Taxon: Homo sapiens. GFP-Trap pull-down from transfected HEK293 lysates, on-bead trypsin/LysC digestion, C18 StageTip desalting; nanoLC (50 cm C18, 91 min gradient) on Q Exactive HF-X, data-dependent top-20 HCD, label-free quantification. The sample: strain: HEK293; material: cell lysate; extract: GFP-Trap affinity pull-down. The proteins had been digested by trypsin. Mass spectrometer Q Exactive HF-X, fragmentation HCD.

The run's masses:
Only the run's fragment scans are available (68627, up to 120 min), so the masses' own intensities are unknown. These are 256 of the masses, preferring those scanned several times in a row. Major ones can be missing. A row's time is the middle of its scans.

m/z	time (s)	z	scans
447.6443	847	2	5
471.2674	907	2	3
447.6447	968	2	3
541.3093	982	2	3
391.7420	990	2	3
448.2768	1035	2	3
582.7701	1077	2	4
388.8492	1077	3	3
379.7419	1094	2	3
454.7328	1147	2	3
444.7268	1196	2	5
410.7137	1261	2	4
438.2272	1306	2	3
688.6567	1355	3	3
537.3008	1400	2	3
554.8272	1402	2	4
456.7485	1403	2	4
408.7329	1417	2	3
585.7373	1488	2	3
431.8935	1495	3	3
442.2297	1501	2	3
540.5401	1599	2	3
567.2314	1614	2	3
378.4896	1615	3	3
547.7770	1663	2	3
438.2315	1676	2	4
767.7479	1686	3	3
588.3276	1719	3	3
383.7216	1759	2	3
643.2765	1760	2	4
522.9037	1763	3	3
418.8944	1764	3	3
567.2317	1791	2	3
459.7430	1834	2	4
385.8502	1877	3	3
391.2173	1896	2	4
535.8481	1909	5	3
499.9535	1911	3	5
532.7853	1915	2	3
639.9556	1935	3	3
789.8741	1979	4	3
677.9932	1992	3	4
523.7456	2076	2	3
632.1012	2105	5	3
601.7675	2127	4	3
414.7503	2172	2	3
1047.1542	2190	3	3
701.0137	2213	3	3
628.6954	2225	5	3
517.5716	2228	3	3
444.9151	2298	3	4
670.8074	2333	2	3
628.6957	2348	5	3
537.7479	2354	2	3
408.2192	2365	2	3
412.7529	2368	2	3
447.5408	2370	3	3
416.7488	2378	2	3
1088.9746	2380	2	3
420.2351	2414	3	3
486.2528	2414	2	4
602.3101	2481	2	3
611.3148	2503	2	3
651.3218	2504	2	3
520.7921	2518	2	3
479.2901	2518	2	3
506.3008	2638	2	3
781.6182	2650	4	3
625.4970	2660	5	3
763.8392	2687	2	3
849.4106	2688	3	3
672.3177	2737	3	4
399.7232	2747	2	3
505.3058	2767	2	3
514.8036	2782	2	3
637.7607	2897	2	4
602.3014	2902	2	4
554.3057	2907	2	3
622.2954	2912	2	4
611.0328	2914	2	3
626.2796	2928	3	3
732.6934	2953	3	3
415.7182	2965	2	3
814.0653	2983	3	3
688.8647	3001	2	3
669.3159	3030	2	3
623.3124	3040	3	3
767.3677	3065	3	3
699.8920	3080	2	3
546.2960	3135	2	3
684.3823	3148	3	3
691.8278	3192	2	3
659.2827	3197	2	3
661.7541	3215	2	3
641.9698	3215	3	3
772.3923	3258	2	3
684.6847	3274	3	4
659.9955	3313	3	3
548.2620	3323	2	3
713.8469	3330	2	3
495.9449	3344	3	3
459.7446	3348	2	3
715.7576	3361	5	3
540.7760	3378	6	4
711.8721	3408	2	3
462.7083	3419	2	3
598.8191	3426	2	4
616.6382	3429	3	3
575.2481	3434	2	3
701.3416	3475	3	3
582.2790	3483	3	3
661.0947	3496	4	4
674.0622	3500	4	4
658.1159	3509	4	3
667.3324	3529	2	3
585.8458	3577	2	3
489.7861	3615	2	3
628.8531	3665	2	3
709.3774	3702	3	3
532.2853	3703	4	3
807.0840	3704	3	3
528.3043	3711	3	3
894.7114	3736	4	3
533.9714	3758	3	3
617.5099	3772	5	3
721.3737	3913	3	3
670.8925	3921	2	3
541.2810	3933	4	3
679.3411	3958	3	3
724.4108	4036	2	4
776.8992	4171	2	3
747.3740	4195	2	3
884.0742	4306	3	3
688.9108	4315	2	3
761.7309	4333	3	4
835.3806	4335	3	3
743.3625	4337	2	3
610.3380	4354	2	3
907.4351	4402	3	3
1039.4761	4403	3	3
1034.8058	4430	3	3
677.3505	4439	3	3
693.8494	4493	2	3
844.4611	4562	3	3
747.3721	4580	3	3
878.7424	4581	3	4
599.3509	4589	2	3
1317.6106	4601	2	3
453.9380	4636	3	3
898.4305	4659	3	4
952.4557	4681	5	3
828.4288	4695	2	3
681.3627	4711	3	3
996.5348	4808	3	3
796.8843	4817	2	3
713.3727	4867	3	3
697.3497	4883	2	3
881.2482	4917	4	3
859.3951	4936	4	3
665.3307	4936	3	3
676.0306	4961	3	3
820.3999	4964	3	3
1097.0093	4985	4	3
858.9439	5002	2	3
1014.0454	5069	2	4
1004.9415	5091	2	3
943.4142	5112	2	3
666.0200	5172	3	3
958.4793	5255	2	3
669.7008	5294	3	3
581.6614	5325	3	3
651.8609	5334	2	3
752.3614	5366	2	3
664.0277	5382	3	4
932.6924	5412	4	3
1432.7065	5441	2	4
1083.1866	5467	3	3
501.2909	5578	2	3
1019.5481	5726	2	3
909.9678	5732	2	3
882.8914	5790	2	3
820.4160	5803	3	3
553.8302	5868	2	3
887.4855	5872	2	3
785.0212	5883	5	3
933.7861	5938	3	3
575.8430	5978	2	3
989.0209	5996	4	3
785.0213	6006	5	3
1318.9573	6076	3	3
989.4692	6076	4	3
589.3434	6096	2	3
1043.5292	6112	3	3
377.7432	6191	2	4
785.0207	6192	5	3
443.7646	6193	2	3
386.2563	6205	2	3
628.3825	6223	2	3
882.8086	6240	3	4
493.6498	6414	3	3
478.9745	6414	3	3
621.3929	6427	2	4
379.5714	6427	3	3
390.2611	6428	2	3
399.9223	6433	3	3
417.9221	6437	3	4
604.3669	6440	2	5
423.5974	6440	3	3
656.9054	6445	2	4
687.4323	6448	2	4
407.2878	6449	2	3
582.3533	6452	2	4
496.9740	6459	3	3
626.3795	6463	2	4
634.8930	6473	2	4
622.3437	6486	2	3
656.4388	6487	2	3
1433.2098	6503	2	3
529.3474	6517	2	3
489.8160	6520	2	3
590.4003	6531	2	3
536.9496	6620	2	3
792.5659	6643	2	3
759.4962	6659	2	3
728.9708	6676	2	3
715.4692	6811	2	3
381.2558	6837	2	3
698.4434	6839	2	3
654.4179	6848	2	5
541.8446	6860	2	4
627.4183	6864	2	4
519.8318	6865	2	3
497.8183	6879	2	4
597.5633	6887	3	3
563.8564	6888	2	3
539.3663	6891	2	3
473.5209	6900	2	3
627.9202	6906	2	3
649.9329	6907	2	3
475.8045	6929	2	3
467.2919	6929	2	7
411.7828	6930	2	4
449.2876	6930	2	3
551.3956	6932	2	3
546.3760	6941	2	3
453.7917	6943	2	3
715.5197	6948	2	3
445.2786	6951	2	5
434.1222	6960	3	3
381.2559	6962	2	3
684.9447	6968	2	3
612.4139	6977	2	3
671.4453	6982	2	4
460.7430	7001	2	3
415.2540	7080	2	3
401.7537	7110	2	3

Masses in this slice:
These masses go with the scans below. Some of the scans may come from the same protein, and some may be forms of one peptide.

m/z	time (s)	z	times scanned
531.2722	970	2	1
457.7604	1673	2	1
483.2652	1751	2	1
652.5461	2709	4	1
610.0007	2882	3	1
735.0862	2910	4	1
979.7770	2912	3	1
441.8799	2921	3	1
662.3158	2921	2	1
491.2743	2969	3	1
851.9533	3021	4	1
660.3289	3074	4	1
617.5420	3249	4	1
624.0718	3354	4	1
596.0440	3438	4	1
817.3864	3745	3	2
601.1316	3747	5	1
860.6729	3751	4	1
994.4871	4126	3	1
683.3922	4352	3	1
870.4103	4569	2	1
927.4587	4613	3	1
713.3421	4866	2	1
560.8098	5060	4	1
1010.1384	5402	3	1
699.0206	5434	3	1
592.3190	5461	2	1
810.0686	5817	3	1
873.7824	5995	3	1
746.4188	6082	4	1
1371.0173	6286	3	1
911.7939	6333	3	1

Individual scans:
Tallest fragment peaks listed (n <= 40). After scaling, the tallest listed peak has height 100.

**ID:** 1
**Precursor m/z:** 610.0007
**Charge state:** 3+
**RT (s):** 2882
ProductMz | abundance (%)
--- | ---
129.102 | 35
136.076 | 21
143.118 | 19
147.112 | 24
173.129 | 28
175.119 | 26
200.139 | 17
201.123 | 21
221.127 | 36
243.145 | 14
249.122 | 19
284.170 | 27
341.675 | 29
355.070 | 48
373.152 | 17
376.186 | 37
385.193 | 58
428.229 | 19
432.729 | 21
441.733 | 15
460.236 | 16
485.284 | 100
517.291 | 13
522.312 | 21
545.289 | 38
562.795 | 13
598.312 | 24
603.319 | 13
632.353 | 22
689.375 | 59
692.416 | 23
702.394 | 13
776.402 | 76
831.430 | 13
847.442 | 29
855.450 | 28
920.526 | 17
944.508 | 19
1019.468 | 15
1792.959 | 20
Peak assignments: y1-H2O 129.102, immonium Y 136.076, y1 147.112, y2 284.170, b6++ 341.675, b7-H2O++ 376.186, b7++ 385.193, b8-H2O++ 432.729, b8++ 441.733, a5 517.291, b5 545.289, b10++ 562.795, b11++ 598.312, precursor-H2O+++ 603.319, y11-H2O++ 632.353, y6 702.394, y7 831.430, y8 944.508
Best match: RASMVHSLIEAYALHK picked at isotope +2 [confident]
From: Histone deacetylase 8 (HDAC8, Q9BY41)

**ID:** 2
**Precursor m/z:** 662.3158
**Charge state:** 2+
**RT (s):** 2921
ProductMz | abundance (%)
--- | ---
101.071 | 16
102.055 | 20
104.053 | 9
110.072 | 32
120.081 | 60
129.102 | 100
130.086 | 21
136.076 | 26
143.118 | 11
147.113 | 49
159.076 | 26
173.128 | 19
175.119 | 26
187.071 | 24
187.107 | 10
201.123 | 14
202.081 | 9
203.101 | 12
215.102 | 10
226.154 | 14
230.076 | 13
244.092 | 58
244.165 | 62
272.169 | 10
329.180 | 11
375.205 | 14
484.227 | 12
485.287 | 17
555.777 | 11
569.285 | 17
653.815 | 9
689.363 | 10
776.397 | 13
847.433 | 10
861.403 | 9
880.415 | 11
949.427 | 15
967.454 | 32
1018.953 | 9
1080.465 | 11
Peak assignments: immonium M 104.053, immonium F 120.081, y1-H2O 129.102, y1-NH3 130.086, y1 147.113, a2 159.076, LS-CO internal 173.128, b2 187.071, LS internal 201.123, y2-H2O 226.154, b3 244.092, y2 244.165, AGLS internal 329.180, y3 375.205, y8++ 484.227, y10++ 569.285, y7 880.415, b9 949.427, y8 967.454, b10 1080.465
Best match: DAGLSFKDDMPK [confident]
From: Pre-mRNA-splicing factor RBM22 (RBM22, Q9NW64)

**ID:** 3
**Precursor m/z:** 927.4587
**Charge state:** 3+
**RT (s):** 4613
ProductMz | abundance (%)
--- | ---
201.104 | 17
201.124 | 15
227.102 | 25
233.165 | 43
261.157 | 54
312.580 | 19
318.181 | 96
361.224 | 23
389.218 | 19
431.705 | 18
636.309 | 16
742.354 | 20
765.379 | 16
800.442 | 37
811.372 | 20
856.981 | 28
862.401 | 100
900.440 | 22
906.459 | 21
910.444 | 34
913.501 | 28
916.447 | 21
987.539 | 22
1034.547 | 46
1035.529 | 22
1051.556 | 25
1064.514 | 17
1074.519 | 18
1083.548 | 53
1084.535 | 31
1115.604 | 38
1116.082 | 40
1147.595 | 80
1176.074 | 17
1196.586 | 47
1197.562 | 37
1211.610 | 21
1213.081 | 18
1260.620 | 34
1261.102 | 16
Peak assignments: TV internal 201.124, PE internal 227.102, a2 233.165, b2 261.157, b3 318.181, a4 361.224, b4 389.218, y7++ 431.705, y5 636.309, y7 862.401, b9 900.440, b17++ 910.444, y19-H3PO4++ 1034.547, b20-NH3++ 1064.514, y19-H2O++ 1074.519, y19++ 1083.548, b22-H3PO4++ 1116.082, y21-H3PO4++ 1147.595, y21++ 1196.586, y23-H3PO4++ 1211.610, b23-H2O++ 1213.081, y11 1260.620
Best match: LFGAPEPSTIARS(+79.97)LPTTVPESPNYR [tentative] or LFGAPEPS(+79.97)TIARSLPTTVPESPNYR [doubtful] or LFGAPEPST(+79.97)IARSLPTTVPESPNYR [doubtful]
The fragments leave the site open.
From: La-related protein 1 (LARP1, Q6PKG0), if the peptide is right

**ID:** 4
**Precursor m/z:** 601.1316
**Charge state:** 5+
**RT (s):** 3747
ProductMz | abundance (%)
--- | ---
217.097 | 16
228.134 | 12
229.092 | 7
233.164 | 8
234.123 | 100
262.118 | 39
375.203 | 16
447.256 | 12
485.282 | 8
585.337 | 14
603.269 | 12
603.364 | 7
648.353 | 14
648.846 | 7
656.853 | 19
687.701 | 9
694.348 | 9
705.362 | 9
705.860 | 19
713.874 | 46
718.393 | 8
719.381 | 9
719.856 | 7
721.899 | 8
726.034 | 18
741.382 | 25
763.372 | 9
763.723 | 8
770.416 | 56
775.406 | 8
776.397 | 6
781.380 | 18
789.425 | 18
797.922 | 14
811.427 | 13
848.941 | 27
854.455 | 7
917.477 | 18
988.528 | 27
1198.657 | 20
Peak assignments: b5 585.337, y10++ 648.353, y11++ 705.860, y12++ 741.382, y13++ 797.922, b7 811.427, y14++ 854.455
Best match: VRESLPELQIEIIADYEVHPNRRPK [fairly confident]
From: Cyanocobalamin reductase / alkylcobalamin dealkylase (MMACHC, Q9Y4U1)
Probable second peptide in the scan: NFINNPLAQADWAAKK (3+, m/z 600.99): b2 262.118, b3 375.203, y7 789.425, y8 917.477, y11 1198.657

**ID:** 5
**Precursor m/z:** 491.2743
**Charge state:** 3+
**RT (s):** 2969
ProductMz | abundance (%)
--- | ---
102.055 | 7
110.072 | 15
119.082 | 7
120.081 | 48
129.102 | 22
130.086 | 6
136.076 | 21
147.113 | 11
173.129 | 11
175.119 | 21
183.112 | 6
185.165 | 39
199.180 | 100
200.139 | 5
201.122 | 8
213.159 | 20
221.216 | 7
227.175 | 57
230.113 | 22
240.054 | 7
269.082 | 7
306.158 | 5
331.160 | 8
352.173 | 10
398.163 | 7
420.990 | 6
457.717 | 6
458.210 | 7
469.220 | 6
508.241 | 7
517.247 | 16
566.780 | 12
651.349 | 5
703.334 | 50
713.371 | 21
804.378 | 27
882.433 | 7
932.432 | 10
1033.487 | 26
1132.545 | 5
Peak assignments: immonium H 110.072, immonium Y 136.076, VT-CO internal 173.129, y1 175.119, VT-H2O internal 183.112, IV-CO internal 185.165, a2 199.180, VT internal 201.122, IV internal 213.159, b2 227.175, TQ internal 230.113, y2 306.158, TQT internal 331.160, y5++ 352.173, y7-H2O++ 457.717, y7-NH3++ 458.210, y3 469.220, y8-H2O++ 508.241, y8++ 517.247, y9++ 566.780, y5 703.334, y6 804.378, y7 932.432, y8 1033.487, y9 1132.545
Best match: ILIVTQTPHYMR [confident]
From: La-related protein 1 (LARP1, Q6PKG0)

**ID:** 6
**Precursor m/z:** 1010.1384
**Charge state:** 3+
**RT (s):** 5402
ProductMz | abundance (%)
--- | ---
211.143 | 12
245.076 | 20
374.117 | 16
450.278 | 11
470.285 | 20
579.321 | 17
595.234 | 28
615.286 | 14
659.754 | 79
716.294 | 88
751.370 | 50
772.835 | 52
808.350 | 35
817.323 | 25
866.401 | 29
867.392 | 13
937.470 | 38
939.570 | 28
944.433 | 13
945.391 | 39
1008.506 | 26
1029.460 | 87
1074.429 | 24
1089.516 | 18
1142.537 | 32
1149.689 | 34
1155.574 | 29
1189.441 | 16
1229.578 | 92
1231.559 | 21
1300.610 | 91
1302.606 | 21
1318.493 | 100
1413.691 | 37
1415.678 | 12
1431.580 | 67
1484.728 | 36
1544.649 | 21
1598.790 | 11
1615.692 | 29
Peak assignments: ED internal 245.076, EDE internal 374.117, y3 450.278, y4 579.321, b10++ 595.234, y10++ 615.286, b11++ 659.754, b12++ 716.294, y6 751.370, b13++ 772.835, b14++ 808.350, b7 817.323, y7 866.401, b8 945.391, y8 1029.460, b9 1074.429, y9 1142.537, b10 1189.441, y10 1229.578, y11 1300.610, b11 1318.493, y12 1413.691, b12 1431.580, y13 1484.728, b13 1544.649, b14 1615.692
Best match: (+42.01)-SSEDREAQEDELLALASIYDGDEFRK [confident]
From: E3 ubiquitin-protein ligase RNF14 (RNF14, Q9UBS8)

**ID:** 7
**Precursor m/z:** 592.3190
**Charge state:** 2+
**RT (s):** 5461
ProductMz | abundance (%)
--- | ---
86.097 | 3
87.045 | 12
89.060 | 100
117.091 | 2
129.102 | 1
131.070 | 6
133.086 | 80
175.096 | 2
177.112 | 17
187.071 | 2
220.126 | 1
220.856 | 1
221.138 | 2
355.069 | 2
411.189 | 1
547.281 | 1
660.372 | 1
Peak assignments: immonium L/I 86.097, b4 411.189, y5 547.281, y6 660.372
Best match: (-17.03)-QLGELLTDGVR [fairly confident]
From: Interferon regulatory factor 2-binding protein 1 (IRF2BP1, Q8IU81)

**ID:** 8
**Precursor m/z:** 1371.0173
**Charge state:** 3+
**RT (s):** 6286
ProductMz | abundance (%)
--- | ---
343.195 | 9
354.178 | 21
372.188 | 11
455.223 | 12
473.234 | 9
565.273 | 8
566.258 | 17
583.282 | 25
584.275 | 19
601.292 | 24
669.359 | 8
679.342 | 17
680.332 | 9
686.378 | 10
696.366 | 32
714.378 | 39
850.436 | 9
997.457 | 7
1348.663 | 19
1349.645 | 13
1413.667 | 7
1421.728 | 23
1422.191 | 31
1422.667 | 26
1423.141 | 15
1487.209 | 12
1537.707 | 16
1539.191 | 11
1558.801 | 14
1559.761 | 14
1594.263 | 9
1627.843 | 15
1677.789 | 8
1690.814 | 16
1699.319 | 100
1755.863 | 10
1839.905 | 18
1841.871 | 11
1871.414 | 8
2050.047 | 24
Peak assignments: ITQ internal 343.195, b4-H2O 354.178, b4 372.188, b5-H2O 455.223, b5 473.234, b6-H2O 583.282, b6-NH3 584.275, b6 601.292, a7 686.378, b7-H2O 696.366, b7 714.378, y7 850.436, y26++ 1487.209, y28++ 1594.263, y14 1627.843, y30-NH3++ 1690.814, y30++ 1699.319, y31++ 1755.863, y16 1839.905, y18 2050.047
Best match: NGSITQIPILTMPNDDITHPIPDLTGYITEGQIYVDR [fairly confident]
From: V-type proton ATPase subunit B, brain isoform (ATP6V1B2, P21281)

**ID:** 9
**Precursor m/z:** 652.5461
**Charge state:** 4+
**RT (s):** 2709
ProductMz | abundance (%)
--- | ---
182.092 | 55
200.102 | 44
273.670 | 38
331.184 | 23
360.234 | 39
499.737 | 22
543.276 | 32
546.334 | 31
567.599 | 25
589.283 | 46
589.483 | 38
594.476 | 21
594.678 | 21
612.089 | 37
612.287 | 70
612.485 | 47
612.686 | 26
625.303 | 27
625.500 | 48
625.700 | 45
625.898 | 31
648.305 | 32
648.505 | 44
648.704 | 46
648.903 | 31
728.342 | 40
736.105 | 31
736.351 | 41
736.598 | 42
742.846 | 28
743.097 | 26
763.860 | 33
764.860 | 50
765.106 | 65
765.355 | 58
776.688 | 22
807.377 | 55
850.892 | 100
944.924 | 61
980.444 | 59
Peak assignments: precursor-NH3++++ 648.305, y15++ 980.444
Best match: IEFEEVDITM(+15.99)SEEQRQWMYK [doubtful] or IEFEEVDITMSEEQRQWM(+15.99)YK [doubtful]
The fragments leave the site open.
From: SH3 domain-binding glutamic acid-rich-like protein 2 (SH3BGRL2, Q9UJC5), if the peptide is right

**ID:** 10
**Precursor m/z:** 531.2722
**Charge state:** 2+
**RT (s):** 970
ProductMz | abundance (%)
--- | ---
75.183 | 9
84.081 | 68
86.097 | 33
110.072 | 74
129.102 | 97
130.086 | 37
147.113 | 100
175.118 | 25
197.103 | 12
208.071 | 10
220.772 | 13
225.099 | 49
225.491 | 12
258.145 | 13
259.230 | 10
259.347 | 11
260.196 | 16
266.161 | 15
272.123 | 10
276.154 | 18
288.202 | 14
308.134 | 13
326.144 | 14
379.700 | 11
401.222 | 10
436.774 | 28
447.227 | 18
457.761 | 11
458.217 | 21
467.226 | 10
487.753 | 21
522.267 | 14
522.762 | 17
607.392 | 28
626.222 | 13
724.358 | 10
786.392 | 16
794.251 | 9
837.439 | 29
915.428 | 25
Peak assignments: immonium K-NH3 84.081, immonium L/I 86.097, immonium H 110.072, y1-H2O 129.102, y1-NH3 130.086, y1 147.113, a2 197.103, b2 225.099, y2-H2O 258.145, y2 276.154, b7++ 458.217, y7++ 487.753, precursor-H2O++ 522.267, precursor-NH3++ 522.762, y5 724.358, b6 786.392, y6 837.439, b7 915.428
Best match: SHLREYEK [fairly confident]
From: Intron Large complex component GCFC2 (GCFC2, P16383)

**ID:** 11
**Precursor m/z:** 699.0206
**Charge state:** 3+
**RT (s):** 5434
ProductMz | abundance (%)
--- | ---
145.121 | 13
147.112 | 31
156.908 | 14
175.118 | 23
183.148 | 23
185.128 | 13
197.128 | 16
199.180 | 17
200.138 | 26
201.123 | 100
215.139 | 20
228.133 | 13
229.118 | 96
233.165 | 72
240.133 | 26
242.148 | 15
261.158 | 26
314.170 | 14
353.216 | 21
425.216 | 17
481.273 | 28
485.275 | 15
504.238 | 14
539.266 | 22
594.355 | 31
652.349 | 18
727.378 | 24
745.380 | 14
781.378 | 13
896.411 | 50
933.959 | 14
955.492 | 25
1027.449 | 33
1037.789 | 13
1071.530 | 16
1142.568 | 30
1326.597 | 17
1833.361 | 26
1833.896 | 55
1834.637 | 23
Peak assignments: y1 147.112, AL internal 185.128, AK internal 200.138, a2 201.123, IN internal 228.133, b2 229.118, LEA internal 314.170, y3 425.216, EINF internal 504.238, y4 539.266, y5 652.349, y6 781.378, y7 896.411, y16++ 933.959, b9 955.492, y8 1027.449, y11 1326.597
Best match: VELEAKVDALMDEINFMK [confident]
From: Keratin, type II cytoskeletal 5 (KRT5, P13647) (or a close relative), a common contaminant

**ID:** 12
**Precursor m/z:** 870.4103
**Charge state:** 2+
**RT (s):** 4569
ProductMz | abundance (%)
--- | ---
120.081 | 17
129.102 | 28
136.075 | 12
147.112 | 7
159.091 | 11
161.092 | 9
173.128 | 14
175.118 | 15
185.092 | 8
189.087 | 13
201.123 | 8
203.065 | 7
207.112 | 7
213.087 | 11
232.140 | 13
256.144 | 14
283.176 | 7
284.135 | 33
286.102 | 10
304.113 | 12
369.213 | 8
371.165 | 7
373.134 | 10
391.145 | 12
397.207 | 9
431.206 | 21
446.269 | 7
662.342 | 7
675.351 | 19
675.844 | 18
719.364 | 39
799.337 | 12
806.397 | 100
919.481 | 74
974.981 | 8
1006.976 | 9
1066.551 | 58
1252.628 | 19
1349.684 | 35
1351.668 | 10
Peak assignments: immonium F 120.081, immonium W 159.091, a2 161.092, LS-CO internal 173.128, y1 175.118, SP internal 185.092, b2 189.087, LS internal 201.123, SD internal 203.065, y2 232.140, b3-H2O 286.102, b3 304.113, b4-H2O 373.134, b4 391.145, PWF internal 431.206, y4 446.269, y6 662.342, y12++ 675.351, y7 719.364, y8 806.397, y9 919.481, y10 1066.551, y11 1252.628, y12 1349.684
Best match: TSDSPWFLSGSETLGR [fairly confident]
From: E3 ubiquitin-protein ligase UBR5 (UBR5, O95071)

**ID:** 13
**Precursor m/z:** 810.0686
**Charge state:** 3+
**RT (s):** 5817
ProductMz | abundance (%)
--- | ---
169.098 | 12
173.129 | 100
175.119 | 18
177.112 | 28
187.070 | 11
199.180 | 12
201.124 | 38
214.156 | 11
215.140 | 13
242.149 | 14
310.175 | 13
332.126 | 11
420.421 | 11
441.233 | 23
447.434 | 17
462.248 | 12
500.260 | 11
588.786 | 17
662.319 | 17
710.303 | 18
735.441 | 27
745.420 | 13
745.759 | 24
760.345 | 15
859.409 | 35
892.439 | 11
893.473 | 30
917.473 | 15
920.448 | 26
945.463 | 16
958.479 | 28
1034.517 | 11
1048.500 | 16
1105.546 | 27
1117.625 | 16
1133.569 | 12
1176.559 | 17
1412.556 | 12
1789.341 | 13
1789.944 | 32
Peak assignments: a2 173.129, DA internal 187.070, b2 201.124, LQ-CO internal 214.156, LQ internal 242.149, y4 500.260, b11++ 588.786, b12++ 662.319, b7 710.303, y6 760.345, y7 859.409, b9 920.448, y8 958.479, b10 1048.500, y9 1105.546, b11 1176.559, y15 1789.944
Best match: SLDADHAPLQQFFVVMEHCLK [fairly confident]
From: RUN and FYVE domain-containing protein 1 (RUFY1, Q96T51)

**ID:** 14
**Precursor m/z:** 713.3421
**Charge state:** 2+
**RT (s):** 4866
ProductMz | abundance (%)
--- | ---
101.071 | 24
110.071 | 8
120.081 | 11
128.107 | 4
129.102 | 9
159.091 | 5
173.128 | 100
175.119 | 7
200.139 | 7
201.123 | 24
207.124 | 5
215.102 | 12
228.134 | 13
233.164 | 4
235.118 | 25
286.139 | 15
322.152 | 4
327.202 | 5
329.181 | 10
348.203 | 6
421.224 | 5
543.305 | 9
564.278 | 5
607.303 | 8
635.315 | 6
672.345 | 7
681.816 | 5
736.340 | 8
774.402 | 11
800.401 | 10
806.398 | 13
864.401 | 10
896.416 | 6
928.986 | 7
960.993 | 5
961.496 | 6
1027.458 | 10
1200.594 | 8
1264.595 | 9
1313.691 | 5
Peak assignments: immonium F 120.081, y1-H2O 129.102, b2 215.102, b3 286.139, y5-NH3 635.315, y7 896.416, y8 1027.458
Best match: VDALMDEINFMK [fairly confident]
From: Keratin, type II cytoskeletal 5 (KRT5, P13647) (or a close relative), a common contaminant
Probable second peptide in the scan: TVQVVPHITDAIQEWVM(+15.99)R (3+, m/z 713.37): y1 175.119, b2 201.123, y2 322.152, b3 329.181, y3 421.224, y4 607.303, y5 736.340, y6 864.401, y10 1264.595

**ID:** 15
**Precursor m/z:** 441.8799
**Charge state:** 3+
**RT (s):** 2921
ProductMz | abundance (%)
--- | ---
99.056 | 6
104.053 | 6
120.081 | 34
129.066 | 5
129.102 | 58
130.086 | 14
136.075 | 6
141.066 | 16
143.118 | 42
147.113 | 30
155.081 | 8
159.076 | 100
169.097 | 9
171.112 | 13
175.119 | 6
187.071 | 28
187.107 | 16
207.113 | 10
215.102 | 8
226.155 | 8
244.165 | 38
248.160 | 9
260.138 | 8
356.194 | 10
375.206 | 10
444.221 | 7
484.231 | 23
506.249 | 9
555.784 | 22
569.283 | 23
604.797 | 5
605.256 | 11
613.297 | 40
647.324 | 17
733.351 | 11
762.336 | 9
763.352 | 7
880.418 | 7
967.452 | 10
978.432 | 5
Same neutral mass as scan 2, at another charge and at about the same time. The peaks in common include scan 2's b2, y1, y2, y3, y7, y8, y8++ and y10++.
Peak assignments: immonium M 104.053, immonium F 120.081, AG internal 129.066, y1-H2O 129.102, y1-NH3 130.086, GL-CO internal 143.118, y1 147.113, a2 159.076, GL internal 171.112, b2 187.071, y2-H2O 226.155, y2 244.165, y3 375.206, y8++ 484.231, y10++ 569.283, y11++ 604.797, y5 605.256, y6 733.351, y7 880.418, y8 967.452
Best match: DAGLSFKDDMPK [confident]
From: Pre-mRNA-splicing factor RBM22 (RBM22, Q9NW64)

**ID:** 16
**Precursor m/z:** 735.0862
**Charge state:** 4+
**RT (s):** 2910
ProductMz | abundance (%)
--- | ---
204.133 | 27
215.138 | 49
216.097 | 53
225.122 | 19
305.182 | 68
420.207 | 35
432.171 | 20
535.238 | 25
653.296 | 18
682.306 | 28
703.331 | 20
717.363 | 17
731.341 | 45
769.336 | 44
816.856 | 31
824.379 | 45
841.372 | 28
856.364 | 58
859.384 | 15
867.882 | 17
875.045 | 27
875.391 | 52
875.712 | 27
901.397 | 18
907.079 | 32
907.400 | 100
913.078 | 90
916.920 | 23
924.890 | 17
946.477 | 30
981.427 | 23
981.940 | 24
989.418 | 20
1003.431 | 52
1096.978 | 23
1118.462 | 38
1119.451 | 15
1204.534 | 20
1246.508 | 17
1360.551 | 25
Peak assignments: y2 204.133, TL internal 215.138, NT internal 216.097, y3 305.182, y4 420.207, NTDT internal 432.171, y5 535.238, y6 682.306, y7 769.336, y15++ 816.856, y23+++ 841.372, y8 856.364, y24+++ 875.045, y25+++ 913.078, y17++ 924.890, y18++ 989.418, y9 1003.431, y20++ 1096.978, y10 1118.462, y11 1246.508, y12 1360.551
Best match: SINTDTLSKETDSGKNQDFSSFDDTGK [confident]
From: Protein NEDD1 (NEDD1, Q8NHV4)

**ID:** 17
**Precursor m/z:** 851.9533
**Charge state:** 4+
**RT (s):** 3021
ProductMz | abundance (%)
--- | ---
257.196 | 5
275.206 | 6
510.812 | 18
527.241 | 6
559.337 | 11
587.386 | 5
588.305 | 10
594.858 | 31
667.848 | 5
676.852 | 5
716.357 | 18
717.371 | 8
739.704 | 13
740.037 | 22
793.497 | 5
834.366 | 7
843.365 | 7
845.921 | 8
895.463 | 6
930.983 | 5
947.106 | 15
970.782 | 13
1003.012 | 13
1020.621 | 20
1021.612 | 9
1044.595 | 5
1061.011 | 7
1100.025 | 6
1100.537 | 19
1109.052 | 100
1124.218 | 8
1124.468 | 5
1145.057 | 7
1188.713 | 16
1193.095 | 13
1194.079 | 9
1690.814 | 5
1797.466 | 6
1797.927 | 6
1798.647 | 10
Peak assignments: b2 257.196, y2 275.206, b9++ 510.812, PDGSAV internal 527.241, b10++ 559.337, y5 587.386, b11++ 594.858, y22+++ 739.704, y22+++ 13C 740.037, b7 793.497, y16++ 845.921, y17++ 895.463, y18++ 930.983, y20++ 1003.012, b9 1020.621, y9 1044.595, y22-NH3++ 1100.537, y22++ 1109.052, b11 1188.713, y24++ 1193.095
Best match: KKPTPIQLNPAPDGSAVNGTSSAETNLEALQKK [fairly confident]
From: Dual specificity mitogen-activated protein kinase kinase 1 (MAP2K1, Q02750)

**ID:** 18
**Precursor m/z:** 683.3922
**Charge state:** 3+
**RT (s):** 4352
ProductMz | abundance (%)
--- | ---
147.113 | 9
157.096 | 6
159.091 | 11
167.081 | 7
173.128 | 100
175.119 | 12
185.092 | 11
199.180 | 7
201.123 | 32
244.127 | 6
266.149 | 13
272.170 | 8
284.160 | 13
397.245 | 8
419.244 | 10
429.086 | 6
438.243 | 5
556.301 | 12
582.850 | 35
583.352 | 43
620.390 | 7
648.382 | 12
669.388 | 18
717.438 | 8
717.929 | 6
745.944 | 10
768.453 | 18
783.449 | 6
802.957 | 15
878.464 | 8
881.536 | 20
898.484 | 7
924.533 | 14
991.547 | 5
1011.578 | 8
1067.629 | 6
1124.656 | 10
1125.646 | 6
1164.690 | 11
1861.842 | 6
Peak assignments: GV internal 157.096, a2 173.128, y1 175.119, b2 201.123, VSG internal 244.127, y2 272.170, y3 419.244, y12++ 717.438, y13++ 745.944, y6 783.449, y14++ 802.957, y7 898.484, b10 924.533, y8 1011.578, y9 1124.656
Best match: TVSGVNGPLVILDHVKFPR [confident]
From: V-type proton ATPase subunit B, brain isoform (ATP6V1B2, P21281)
Probable second peptide in the scan: SLPSVLVIHLMR (2+, m/z 682.91): y4 556.301, y5 669.388, y6 768.453, y7 881.536, y10 1164.690

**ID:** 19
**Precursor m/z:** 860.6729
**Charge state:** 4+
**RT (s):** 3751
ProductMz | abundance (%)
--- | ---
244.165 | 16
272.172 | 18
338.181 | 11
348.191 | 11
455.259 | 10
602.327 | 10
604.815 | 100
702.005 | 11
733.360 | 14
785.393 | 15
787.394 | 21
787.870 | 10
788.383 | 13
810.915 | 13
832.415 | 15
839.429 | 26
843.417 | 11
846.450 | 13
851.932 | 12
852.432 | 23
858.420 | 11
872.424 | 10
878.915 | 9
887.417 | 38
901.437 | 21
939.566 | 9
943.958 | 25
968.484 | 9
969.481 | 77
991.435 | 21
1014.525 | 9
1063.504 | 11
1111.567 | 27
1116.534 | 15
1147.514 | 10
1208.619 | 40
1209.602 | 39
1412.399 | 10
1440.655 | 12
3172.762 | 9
Peak assignments: y2 244.165, y4 455.259, y12++ 604.815, y8 787.394, b13++ 787.870, b15-NH3++ 878.915, b15++ 887.417, y9 901.437, b16++ 943.958, y10 1014.525, y11 1111.567, b19++ 1116.534, y12 1208.619, y14 1440.655
Best match: NSEKFEKPENEIEAQLICEPPINGSSTPNPK [fairly confident]
From: Protein NEDD1 (NEDD1, Q8NHV4)

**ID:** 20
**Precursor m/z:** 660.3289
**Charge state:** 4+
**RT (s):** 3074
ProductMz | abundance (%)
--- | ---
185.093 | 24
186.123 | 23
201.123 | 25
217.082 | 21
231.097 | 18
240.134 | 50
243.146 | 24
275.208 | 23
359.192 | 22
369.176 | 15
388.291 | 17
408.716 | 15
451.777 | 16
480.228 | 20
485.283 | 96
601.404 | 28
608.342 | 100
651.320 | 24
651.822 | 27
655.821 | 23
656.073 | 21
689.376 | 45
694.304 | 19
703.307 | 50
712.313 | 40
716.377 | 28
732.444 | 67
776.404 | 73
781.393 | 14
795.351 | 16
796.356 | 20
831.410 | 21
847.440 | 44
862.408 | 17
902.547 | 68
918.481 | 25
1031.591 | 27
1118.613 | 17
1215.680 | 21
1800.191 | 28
Peak assignments: b3-H2O++ 185.093, DT internal 217.082, TE internal 231.097, b2-H2O 240.134, y2 275.208, a3 359.192, b3-H2O 369.176, y3 388.291, y8++ 451.777, b8-H2O++ 480.228, y5 601.404, y11++ 608.342, precursor-H2O++++ 655.821, precursor-NH3++++ 656.073, b12-H2O++ 703.307, b12++ 712.313, y13++ 716.377, y6 732.444, b14-H2O++ 795.351, y8 902.547, y9 1031.591, y10 1118.613, y11 1215.680
Best match: EKEKPSYDTETDPSEGLMNVLKK [fairly confident]
From: Calcyclin-binding protein (CACYBP, Q9HB71)

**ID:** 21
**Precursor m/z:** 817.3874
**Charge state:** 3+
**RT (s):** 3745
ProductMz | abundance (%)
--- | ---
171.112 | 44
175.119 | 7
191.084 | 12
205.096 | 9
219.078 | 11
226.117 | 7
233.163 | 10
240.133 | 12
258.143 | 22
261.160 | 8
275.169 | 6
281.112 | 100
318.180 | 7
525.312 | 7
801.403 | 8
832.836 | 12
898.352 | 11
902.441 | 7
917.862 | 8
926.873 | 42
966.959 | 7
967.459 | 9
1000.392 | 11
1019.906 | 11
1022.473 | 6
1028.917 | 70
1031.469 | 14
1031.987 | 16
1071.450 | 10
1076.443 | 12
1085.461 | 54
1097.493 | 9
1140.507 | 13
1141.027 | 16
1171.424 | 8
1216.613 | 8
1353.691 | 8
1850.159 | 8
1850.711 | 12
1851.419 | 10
Peak assignments: b2 171.112, b3-H2O 240.133, b3 258.143, y2 275.169, y4 525.312, y13++ 801.403, y15++ 902.441, y16++ 966.959, y16++ 13C 967.459, y17-H2O++ 1022.473, y17++ 1031.469, y19++ 1140.507, y10 1216.613, y11 1353.691
Best match: VASMEEMATFHTDAYLQHLQK [confident]
From: Histone deacetylase 8 (HDAC8, Q9BY41)

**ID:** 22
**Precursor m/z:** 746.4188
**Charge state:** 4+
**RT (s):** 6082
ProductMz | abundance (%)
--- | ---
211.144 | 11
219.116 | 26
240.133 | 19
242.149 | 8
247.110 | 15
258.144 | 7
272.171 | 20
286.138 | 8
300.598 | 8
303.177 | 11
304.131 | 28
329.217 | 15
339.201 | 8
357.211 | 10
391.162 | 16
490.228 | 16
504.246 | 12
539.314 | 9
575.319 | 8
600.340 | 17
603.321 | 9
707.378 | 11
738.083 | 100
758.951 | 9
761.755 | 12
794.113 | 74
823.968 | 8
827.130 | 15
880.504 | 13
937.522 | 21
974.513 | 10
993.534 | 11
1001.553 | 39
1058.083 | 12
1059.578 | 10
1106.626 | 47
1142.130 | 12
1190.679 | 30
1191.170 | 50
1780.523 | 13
Peak assignments: PI internal 211.144, VM(+15.99)-CO internal 219.116, b3-H2O 240.133, IQ internal 242.149, VM(+15.99) internal 247.110, b3 258.144, y2 303.177, GVM(+15.99) internal 304.131, a4 329.217, b4-H2O 339.201, b4 357.211, SGVM(+15.99) internal 391.162, b5 504.246, b6-CH4SO 539.314, a6 575.319, b6 603.321, y5 707.378, y19+++ 738.083, y13++ 758.951, y20+++ 761.755, y21+++ 794.113, y22+++ 827.130, y16++ 937.522, y17++ 1001.553, y18++ 1058.083, y19++ 1106.626, y20++ 1142.130, y21++ 1190.679
Best match: LSGVM(+15.99)VPAPIQDLEALRALTALFKEQR [fairly confident]
From: Ataxin-10 (ATXN10, Q9UBB4)

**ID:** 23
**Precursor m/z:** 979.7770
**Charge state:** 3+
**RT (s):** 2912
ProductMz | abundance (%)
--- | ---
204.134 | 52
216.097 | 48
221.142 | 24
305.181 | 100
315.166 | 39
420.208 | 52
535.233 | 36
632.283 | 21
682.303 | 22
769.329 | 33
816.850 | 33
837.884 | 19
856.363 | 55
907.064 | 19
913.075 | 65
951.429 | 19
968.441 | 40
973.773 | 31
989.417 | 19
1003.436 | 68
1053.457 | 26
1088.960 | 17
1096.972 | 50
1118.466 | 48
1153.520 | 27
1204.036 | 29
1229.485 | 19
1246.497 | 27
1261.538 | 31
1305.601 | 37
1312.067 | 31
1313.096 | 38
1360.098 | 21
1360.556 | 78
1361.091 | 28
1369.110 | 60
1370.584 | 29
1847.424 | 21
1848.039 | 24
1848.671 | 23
Same neutral mass as scan 16, in a different charge state and at about the same time. Recurring here: scan 16's y8, y9, y10, y11, y12, y15++, y18++ and y20++.
Peak assignments: y2 204.134, NT internal 216.097, y3 305.181, b3 315.166, y4 420.208, y5 535.233, b6 632.283, y6 682.303, y7 769.329, y15++ 816.850, b16-NH3++ 837.884, y8 856.363, precursor-H2O+++ 973.773, y18++ 989.417, y9 1003.436, y19++ 1053.457, y20++ 1096.972, y10 1118.466, y21++ 1153.520, y22++ 1204.036, y11-NH3 1229.485, y11 1246.497, y23++ 1261.538, b12 1305.601, y24++ 1312.067, y25-H2O++ 1360.098, y12 1360.556, y25++ 1369.110
Best match: SINTDTLSKETDSGKNQDFSSFDDTGK [confident]
From: Protein NEDD1 (NEDD1, Q8NHV4)

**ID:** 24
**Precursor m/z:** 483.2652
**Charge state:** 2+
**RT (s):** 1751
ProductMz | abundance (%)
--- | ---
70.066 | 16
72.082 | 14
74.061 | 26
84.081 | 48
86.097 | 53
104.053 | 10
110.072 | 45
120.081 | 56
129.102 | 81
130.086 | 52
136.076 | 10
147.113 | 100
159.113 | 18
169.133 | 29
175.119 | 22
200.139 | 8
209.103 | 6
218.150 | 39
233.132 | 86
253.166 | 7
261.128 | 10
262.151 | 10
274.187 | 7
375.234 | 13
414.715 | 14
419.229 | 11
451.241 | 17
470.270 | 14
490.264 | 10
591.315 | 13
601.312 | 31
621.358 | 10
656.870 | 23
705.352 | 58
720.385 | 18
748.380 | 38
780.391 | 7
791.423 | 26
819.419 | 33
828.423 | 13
Peak assignments: immonium K-NH3 84.081, immonium L/I 86.097, immonium M 104.053, immonium F 120.081, y1-H2O 129.102, y1-NH3 130.086, y1 147.113, y2-H2O 200.139, y2 218.150, b2-NH3 253.166, b4 470.270, b5 601.312, a6 720.385, b6 748.380, a7 791.423, b7 819.419
Best match: IRAEMFAK [confident]
From: Protein HEXIM1 (HEXIM1, O94992)

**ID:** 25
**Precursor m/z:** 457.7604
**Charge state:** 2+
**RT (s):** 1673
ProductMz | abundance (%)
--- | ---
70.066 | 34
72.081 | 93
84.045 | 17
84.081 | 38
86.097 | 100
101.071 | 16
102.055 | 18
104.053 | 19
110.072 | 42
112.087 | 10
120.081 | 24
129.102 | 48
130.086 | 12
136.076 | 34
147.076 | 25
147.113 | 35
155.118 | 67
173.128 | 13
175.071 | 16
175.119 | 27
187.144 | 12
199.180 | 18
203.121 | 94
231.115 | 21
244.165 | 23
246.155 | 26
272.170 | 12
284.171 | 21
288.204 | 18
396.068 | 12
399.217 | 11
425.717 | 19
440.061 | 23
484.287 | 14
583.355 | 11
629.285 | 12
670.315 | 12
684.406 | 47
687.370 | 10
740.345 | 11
Peak assignments: immonium V 72.081, immonium K-NH3 84.081, immonium L/I 86.097, immonium M 104.053, immonium H 110.072, y1-H2O 129.102, y1-NH3 130.086, y1 147.113, a2 203.121, b2 231.115, y2 284.171, y7-H2O++ 399.217, y4 484.287, y5 583.355, y6 684.406
Best match: VMTVSLHK [confident]
From: Histone deacetylase 8 (HDAC8, Q9BY41)

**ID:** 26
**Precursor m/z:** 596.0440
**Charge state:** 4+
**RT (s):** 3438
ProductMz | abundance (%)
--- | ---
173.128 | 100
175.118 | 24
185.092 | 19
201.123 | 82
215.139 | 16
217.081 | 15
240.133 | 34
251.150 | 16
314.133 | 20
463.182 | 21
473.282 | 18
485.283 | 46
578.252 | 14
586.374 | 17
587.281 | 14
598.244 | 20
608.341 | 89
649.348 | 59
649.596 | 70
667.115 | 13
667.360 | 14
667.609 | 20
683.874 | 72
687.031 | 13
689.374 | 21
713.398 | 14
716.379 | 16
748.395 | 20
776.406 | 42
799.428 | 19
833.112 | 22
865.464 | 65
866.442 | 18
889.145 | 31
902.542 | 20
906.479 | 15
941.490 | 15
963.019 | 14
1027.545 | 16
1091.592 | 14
Against scan 20, this peptide measures about 257.14 Da lighter. Shared peaks include scan 20's y8, y11++ and y13++.
Peak assignments: b2-H2O 240.133, b5-H2O 587.281, y11++ 608.341, y13++ 716.379, y8 902.542
Best match: EKPSYDTETDPSEGLMNVLKK [tentative]
From: Calcyclin-binding protein (CACYBP, Q9HB71), if the peptide is right

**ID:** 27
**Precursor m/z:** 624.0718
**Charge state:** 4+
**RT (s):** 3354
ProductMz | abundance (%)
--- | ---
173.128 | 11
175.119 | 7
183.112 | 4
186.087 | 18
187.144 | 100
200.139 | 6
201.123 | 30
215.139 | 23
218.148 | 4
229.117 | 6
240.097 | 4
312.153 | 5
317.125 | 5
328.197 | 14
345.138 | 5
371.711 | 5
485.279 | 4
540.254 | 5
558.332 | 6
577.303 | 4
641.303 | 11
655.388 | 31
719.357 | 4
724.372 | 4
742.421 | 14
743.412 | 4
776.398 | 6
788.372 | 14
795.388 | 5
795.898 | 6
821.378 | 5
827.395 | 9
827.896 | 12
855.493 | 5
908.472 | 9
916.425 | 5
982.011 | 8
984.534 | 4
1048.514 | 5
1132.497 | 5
Peak assignments: LS-CO internal 173.128, LS-H2O internal 183.112, AN internal 186.087, a2 187.144, LS internal 201.123, b2 215.139, ANM internal 317.125, y6++ 328.197, y7++ 371.711, y5 558.332, y6 655.388, y7 742.421, y8 855.493, y17++ 908.472, y18++ 982.011, y9 984.534
Best match: TIANMFGSSEKETIELSPTGRPK [fairly confident]
From: Lymphoid-specific helicase (HELLS, Q9NRZ9)

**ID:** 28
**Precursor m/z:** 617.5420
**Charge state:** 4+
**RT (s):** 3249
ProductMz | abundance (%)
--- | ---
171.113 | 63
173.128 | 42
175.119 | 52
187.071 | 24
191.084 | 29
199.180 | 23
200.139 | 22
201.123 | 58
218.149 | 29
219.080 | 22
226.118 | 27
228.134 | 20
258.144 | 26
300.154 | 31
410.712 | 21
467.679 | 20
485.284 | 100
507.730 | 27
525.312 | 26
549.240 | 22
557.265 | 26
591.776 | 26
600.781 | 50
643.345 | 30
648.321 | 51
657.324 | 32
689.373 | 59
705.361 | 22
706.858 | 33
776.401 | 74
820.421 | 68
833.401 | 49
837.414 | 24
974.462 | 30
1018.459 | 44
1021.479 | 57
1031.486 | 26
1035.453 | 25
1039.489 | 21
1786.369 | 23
Peak assignments: b2 171.113, b3 258.144, y4 525.312, y17++ 1039.489
Best match: VASMEEM(+15.99)ATFHTDAYLQHLQK picked at isotope +1 [doubtful] or VASM(+15.99)EEMATFHTDAYLQHLQK picked at isotope +1 [doubtful]
The fragments leave the site open.
From: Histone deacetylase 8 (HDAC8, Q9BY41), if the peptide is right

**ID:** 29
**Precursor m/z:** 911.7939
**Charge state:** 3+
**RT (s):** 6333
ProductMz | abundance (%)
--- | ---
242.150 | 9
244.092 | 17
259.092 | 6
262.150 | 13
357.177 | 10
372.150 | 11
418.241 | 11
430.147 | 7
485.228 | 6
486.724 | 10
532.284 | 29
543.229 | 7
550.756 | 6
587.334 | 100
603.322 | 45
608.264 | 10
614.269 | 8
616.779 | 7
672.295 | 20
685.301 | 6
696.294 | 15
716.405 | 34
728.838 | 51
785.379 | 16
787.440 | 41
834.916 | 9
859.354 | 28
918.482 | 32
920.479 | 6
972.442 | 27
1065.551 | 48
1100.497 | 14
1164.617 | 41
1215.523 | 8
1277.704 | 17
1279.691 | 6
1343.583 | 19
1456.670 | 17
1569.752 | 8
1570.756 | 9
Peak assignments: LQ internal 242.150, QD internal 244.092, y2 262.150, LQD internal 357.177, QDQ internal 372.150, y4 418.241, b9++ 486.724, y5 532.284, b10++ 550.756, y6 603.322, b11++ 608.264, b12++ 672.295, b7 696.294, y7 716.405, b13++ 728.838, b14++ 785.379, y8 787.440, b15++ 834.916, b8 859.354, y9 918.482, b9 972.442, y10 1065.551, b10 1100.497, y11 1164.617, b11 1215.523, y12 1277.704, b12 1343.583, b13 1456.670, b14 1569.752, b14 13C 1570.756
Best match: HGGTVDEYLQDQLIVFMALANGVSR [confident]
From: RNA 3'-terminal phosphate cyclase (RTCA, O00442)

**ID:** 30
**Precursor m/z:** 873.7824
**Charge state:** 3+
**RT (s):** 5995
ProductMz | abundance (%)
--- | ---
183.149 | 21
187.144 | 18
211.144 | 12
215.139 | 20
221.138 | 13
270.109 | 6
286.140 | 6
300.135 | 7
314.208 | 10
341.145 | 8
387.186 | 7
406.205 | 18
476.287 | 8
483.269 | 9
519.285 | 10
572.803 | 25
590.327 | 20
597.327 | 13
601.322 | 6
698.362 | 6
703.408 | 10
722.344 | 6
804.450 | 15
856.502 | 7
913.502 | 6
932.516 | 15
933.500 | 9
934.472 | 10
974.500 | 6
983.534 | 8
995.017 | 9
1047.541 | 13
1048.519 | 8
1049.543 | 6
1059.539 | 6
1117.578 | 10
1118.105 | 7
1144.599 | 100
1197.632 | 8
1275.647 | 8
Peak assignments: PL-CO internal 183.149, a2 187.144, PL internal 211.144, b2 215.139, PDG internal 270.109, VAD internal 286.140, b3 314.208, PDGA internal 341.145, VADT internal 387.186, y4 406.205, y5 519.285, y12++ 572.803, y6 590.327, PLTAVD internal 597.327, b6 601.322, b7 698.362, y7 703.408, y8 804.450, y10 932.516, b10 983.534, y11 1047.541, y12 1144.599, b12 1197.632, y13 1275.647
Best match: TLVADTPLTAVDFMPDGATLAIGSSR [confident]
From: Protein NEDD1 (NEDD1, Q8NHV4)

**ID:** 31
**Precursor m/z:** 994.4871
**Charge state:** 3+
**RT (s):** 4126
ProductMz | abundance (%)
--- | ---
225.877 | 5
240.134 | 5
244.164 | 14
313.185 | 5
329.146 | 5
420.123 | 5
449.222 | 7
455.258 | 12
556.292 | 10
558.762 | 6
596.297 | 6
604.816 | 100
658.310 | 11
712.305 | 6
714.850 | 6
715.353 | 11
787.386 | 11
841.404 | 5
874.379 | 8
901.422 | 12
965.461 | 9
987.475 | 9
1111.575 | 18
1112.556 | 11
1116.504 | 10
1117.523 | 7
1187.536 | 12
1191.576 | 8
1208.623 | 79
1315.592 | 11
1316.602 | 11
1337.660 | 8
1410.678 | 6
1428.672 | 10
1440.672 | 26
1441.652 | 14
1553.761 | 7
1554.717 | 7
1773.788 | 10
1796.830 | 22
Against scan 19, the neutral mass is about 458.22 Da lighter. Recurring here: that scan's y2, y4, y8, y9, y11, y12, y12++ and y14. Moved by the same mass, divided by the ion's charge: that scan's b13++ to 558.762 (b9++ here), b15++ to 658.310 (b11++ here), b16++ to 714.850 (b12++ here).
Peak assignments: y2 244.164, AQL internal 313.185, EAQ internal 329.146, y4 455.258, y11++ 556.292, b9++ 558.762, y12-NH3++ 596.297, y12++ 604.816, b11++ 658.310, b12++ 714.850, b12++ 13C 715.353, y8 787.386, b7 874.379, y9 901.422, b8 987.475, y11 1111.575, b9 1116.504, b20-H2O++ 1117.523, b10 1187.536, y12-NH3 1191.576, y12 1208.623, b11 1315.592, b11 13C 1316.602, y13 1337.660, b12-H2O 1410.678, b12 1428.672, y14 1440.672, y15 1553.761
Best match: FEKPENEIEAQLICEPPINGSSTPNPK [confident]
From: Protein NEDD1 (NEDD1, Q8NHV4)

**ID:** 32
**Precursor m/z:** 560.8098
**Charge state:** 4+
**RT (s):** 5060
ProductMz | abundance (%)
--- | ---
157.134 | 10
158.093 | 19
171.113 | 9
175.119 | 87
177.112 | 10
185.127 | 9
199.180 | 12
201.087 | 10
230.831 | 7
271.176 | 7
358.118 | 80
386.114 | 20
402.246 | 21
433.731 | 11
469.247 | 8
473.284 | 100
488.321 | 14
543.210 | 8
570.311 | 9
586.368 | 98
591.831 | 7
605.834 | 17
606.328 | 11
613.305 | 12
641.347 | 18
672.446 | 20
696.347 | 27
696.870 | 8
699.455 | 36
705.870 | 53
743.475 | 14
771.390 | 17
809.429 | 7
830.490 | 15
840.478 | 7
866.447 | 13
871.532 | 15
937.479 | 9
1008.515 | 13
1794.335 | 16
Peak assignments: LA-CO internal 157.134, y1-NH3 158.093, GI internal 171.113, y1 175.119, LA internal 185.127, EA internal 201.087, y2-NH3 271.176, y3 402.246, y4 473.284, b11++ 570.311, y5 586.368, b12++ 605.834, b6 613.305, b13++ 641.347, b14-H2O++ 696.870, y6 699.455, b14++ 705.870, b15++ 771.390, y7 830.490
Best match: RGVNADKVGIEAAEMLLANLR [confident]
From: RNA 3'-terminal phosphate cyclase (RTCA, O00442)

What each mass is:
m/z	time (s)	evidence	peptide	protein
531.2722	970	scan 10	SHLREYEK	GCFC2
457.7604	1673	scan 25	VMTVSLHK	HDAC8
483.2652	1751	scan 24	IRAEMFAK	HEXIM1
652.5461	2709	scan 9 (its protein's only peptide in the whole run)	IEFEEVDITM(+15.99)SEEQRQWMYK (only a guess)	SH3BGRL2, if the peptide is right (rests on one peptide)
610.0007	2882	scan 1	RASMVHSLIEAYALHK picked at isotope +2	HDAC8
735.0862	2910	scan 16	SINTDTLSKETDSGKNQDFSSFDDTGK	NEDD1
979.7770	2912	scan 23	SINTDTLSKETDSGKNQDFSSFDDTGK	NEDD1
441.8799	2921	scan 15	DAGLSFKDDMPK	RBM22
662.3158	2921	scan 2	DAGLSFKDDMPK	RBM22
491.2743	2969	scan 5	ILIVTQTPHYMR	LARP1
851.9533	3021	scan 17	KKPTPIQLNPAPDGSAVNGTSSAETNLEALQKK	MAP2K1
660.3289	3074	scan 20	EKEKPSYDTETDPSEGLMNVLKK	CACYBP
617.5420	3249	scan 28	VASMEEM(+15.99)ATFHTDAYLQHLQK picked at isotope +1 (only a guess)	HDAC8, if the peptide is right
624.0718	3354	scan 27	TIANMFGSSEKETIELSPTGRPK	HELLS
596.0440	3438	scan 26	EKPSYDTETDPSEGLMNVLKK (uncertain)	CACYBP, if the peptide is right
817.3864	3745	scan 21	VASMEEMATFHTDAYLQHLQK	HDAC8
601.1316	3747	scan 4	VRESLPELQIEIIADYEVHPNRRPK	MMACHC
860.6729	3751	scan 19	NSEKFEKPENEIEAQLICEPPINGSSTPNPK	NEDD1
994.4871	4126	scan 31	FEKPENEIEAQLICEPPINGSSTPNPK	NEDD1
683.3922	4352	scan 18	TVSGVNGPLVILDHVKFPR	ATP6V1B2
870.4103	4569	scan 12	TSDSPWFLSGSETLGR	UBR5
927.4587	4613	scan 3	LFGAPEPSTIARS(+79.97)LPTTVPESPNYR (uncertain)	LARP1, if the peptide is right
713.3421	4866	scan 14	VDALMDEINFMK	KRT5 (or a close relative), a contaminant
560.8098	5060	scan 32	RGVNADKVGIEAAEMLLANLR	RTCA
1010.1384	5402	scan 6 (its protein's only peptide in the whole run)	(+42.01)-SSEDREAQEDELLALASIYDGDEFRK	RNF14 (rests on one peptide)
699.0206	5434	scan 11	VELEAKVDALMDEINFMK	KRT5 (or a close relative), a contaminant
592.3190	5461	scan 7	(-17.03)-QLGELLTDGVR	IRF2BP1
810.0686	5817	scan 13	SLDADHAPLQQFFVVMEHCLK	RUFY1
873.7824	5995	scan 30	TLVADTPLTAVDFMPDGATLAIGSSR	NEDD1
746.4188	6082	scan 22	LSGVM(+15.99)VPAPIQDLEALRALTALFKEQR	ATXN10
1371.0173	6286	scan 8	NGSITQIPILTMPNDDITHPIPDLTGYITEGQIYVDR	ATP6V1B2
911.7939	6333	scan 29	HGGTVDEYLQDQLIVFMALANGVSR	RTCA

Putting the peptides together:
- Scans 1, 21 and 25: 3 peptides of Histone deacetylase 8 (HDAC8, Q9BY41). These scans cover residues 37-52, 61-81 and 195-202 of its 377 residues. Scan 28 may belong here too.
- Scans 8 and 18: 2 peptides of V-type proton ATPase subunit B, brain isoform (ATP6V1B2, P21281). These scans cover residues 49-67 and 345-381 of its 511 residues.
- Scans 11 and 14: 2 peptides of Keratin, type II cytoskeletal 5 (KRT5, P13647), a common contaminant. These scans cover residues 287-304 of its 590 residues.
- Scans 16, 19, 23, 30 and 31: 4 peptides of Protein NEDD1 (NEDD1, Q8NHV4). These scans cover residues 244-269, 377-403 and 524-554 of its 660 residues.
- Scans 29 and 32: 2 peptides of RNA 3'-terminal phosphate cyclase (RTCA, O00442). These scans cover residues 266-311 of its 366 residues.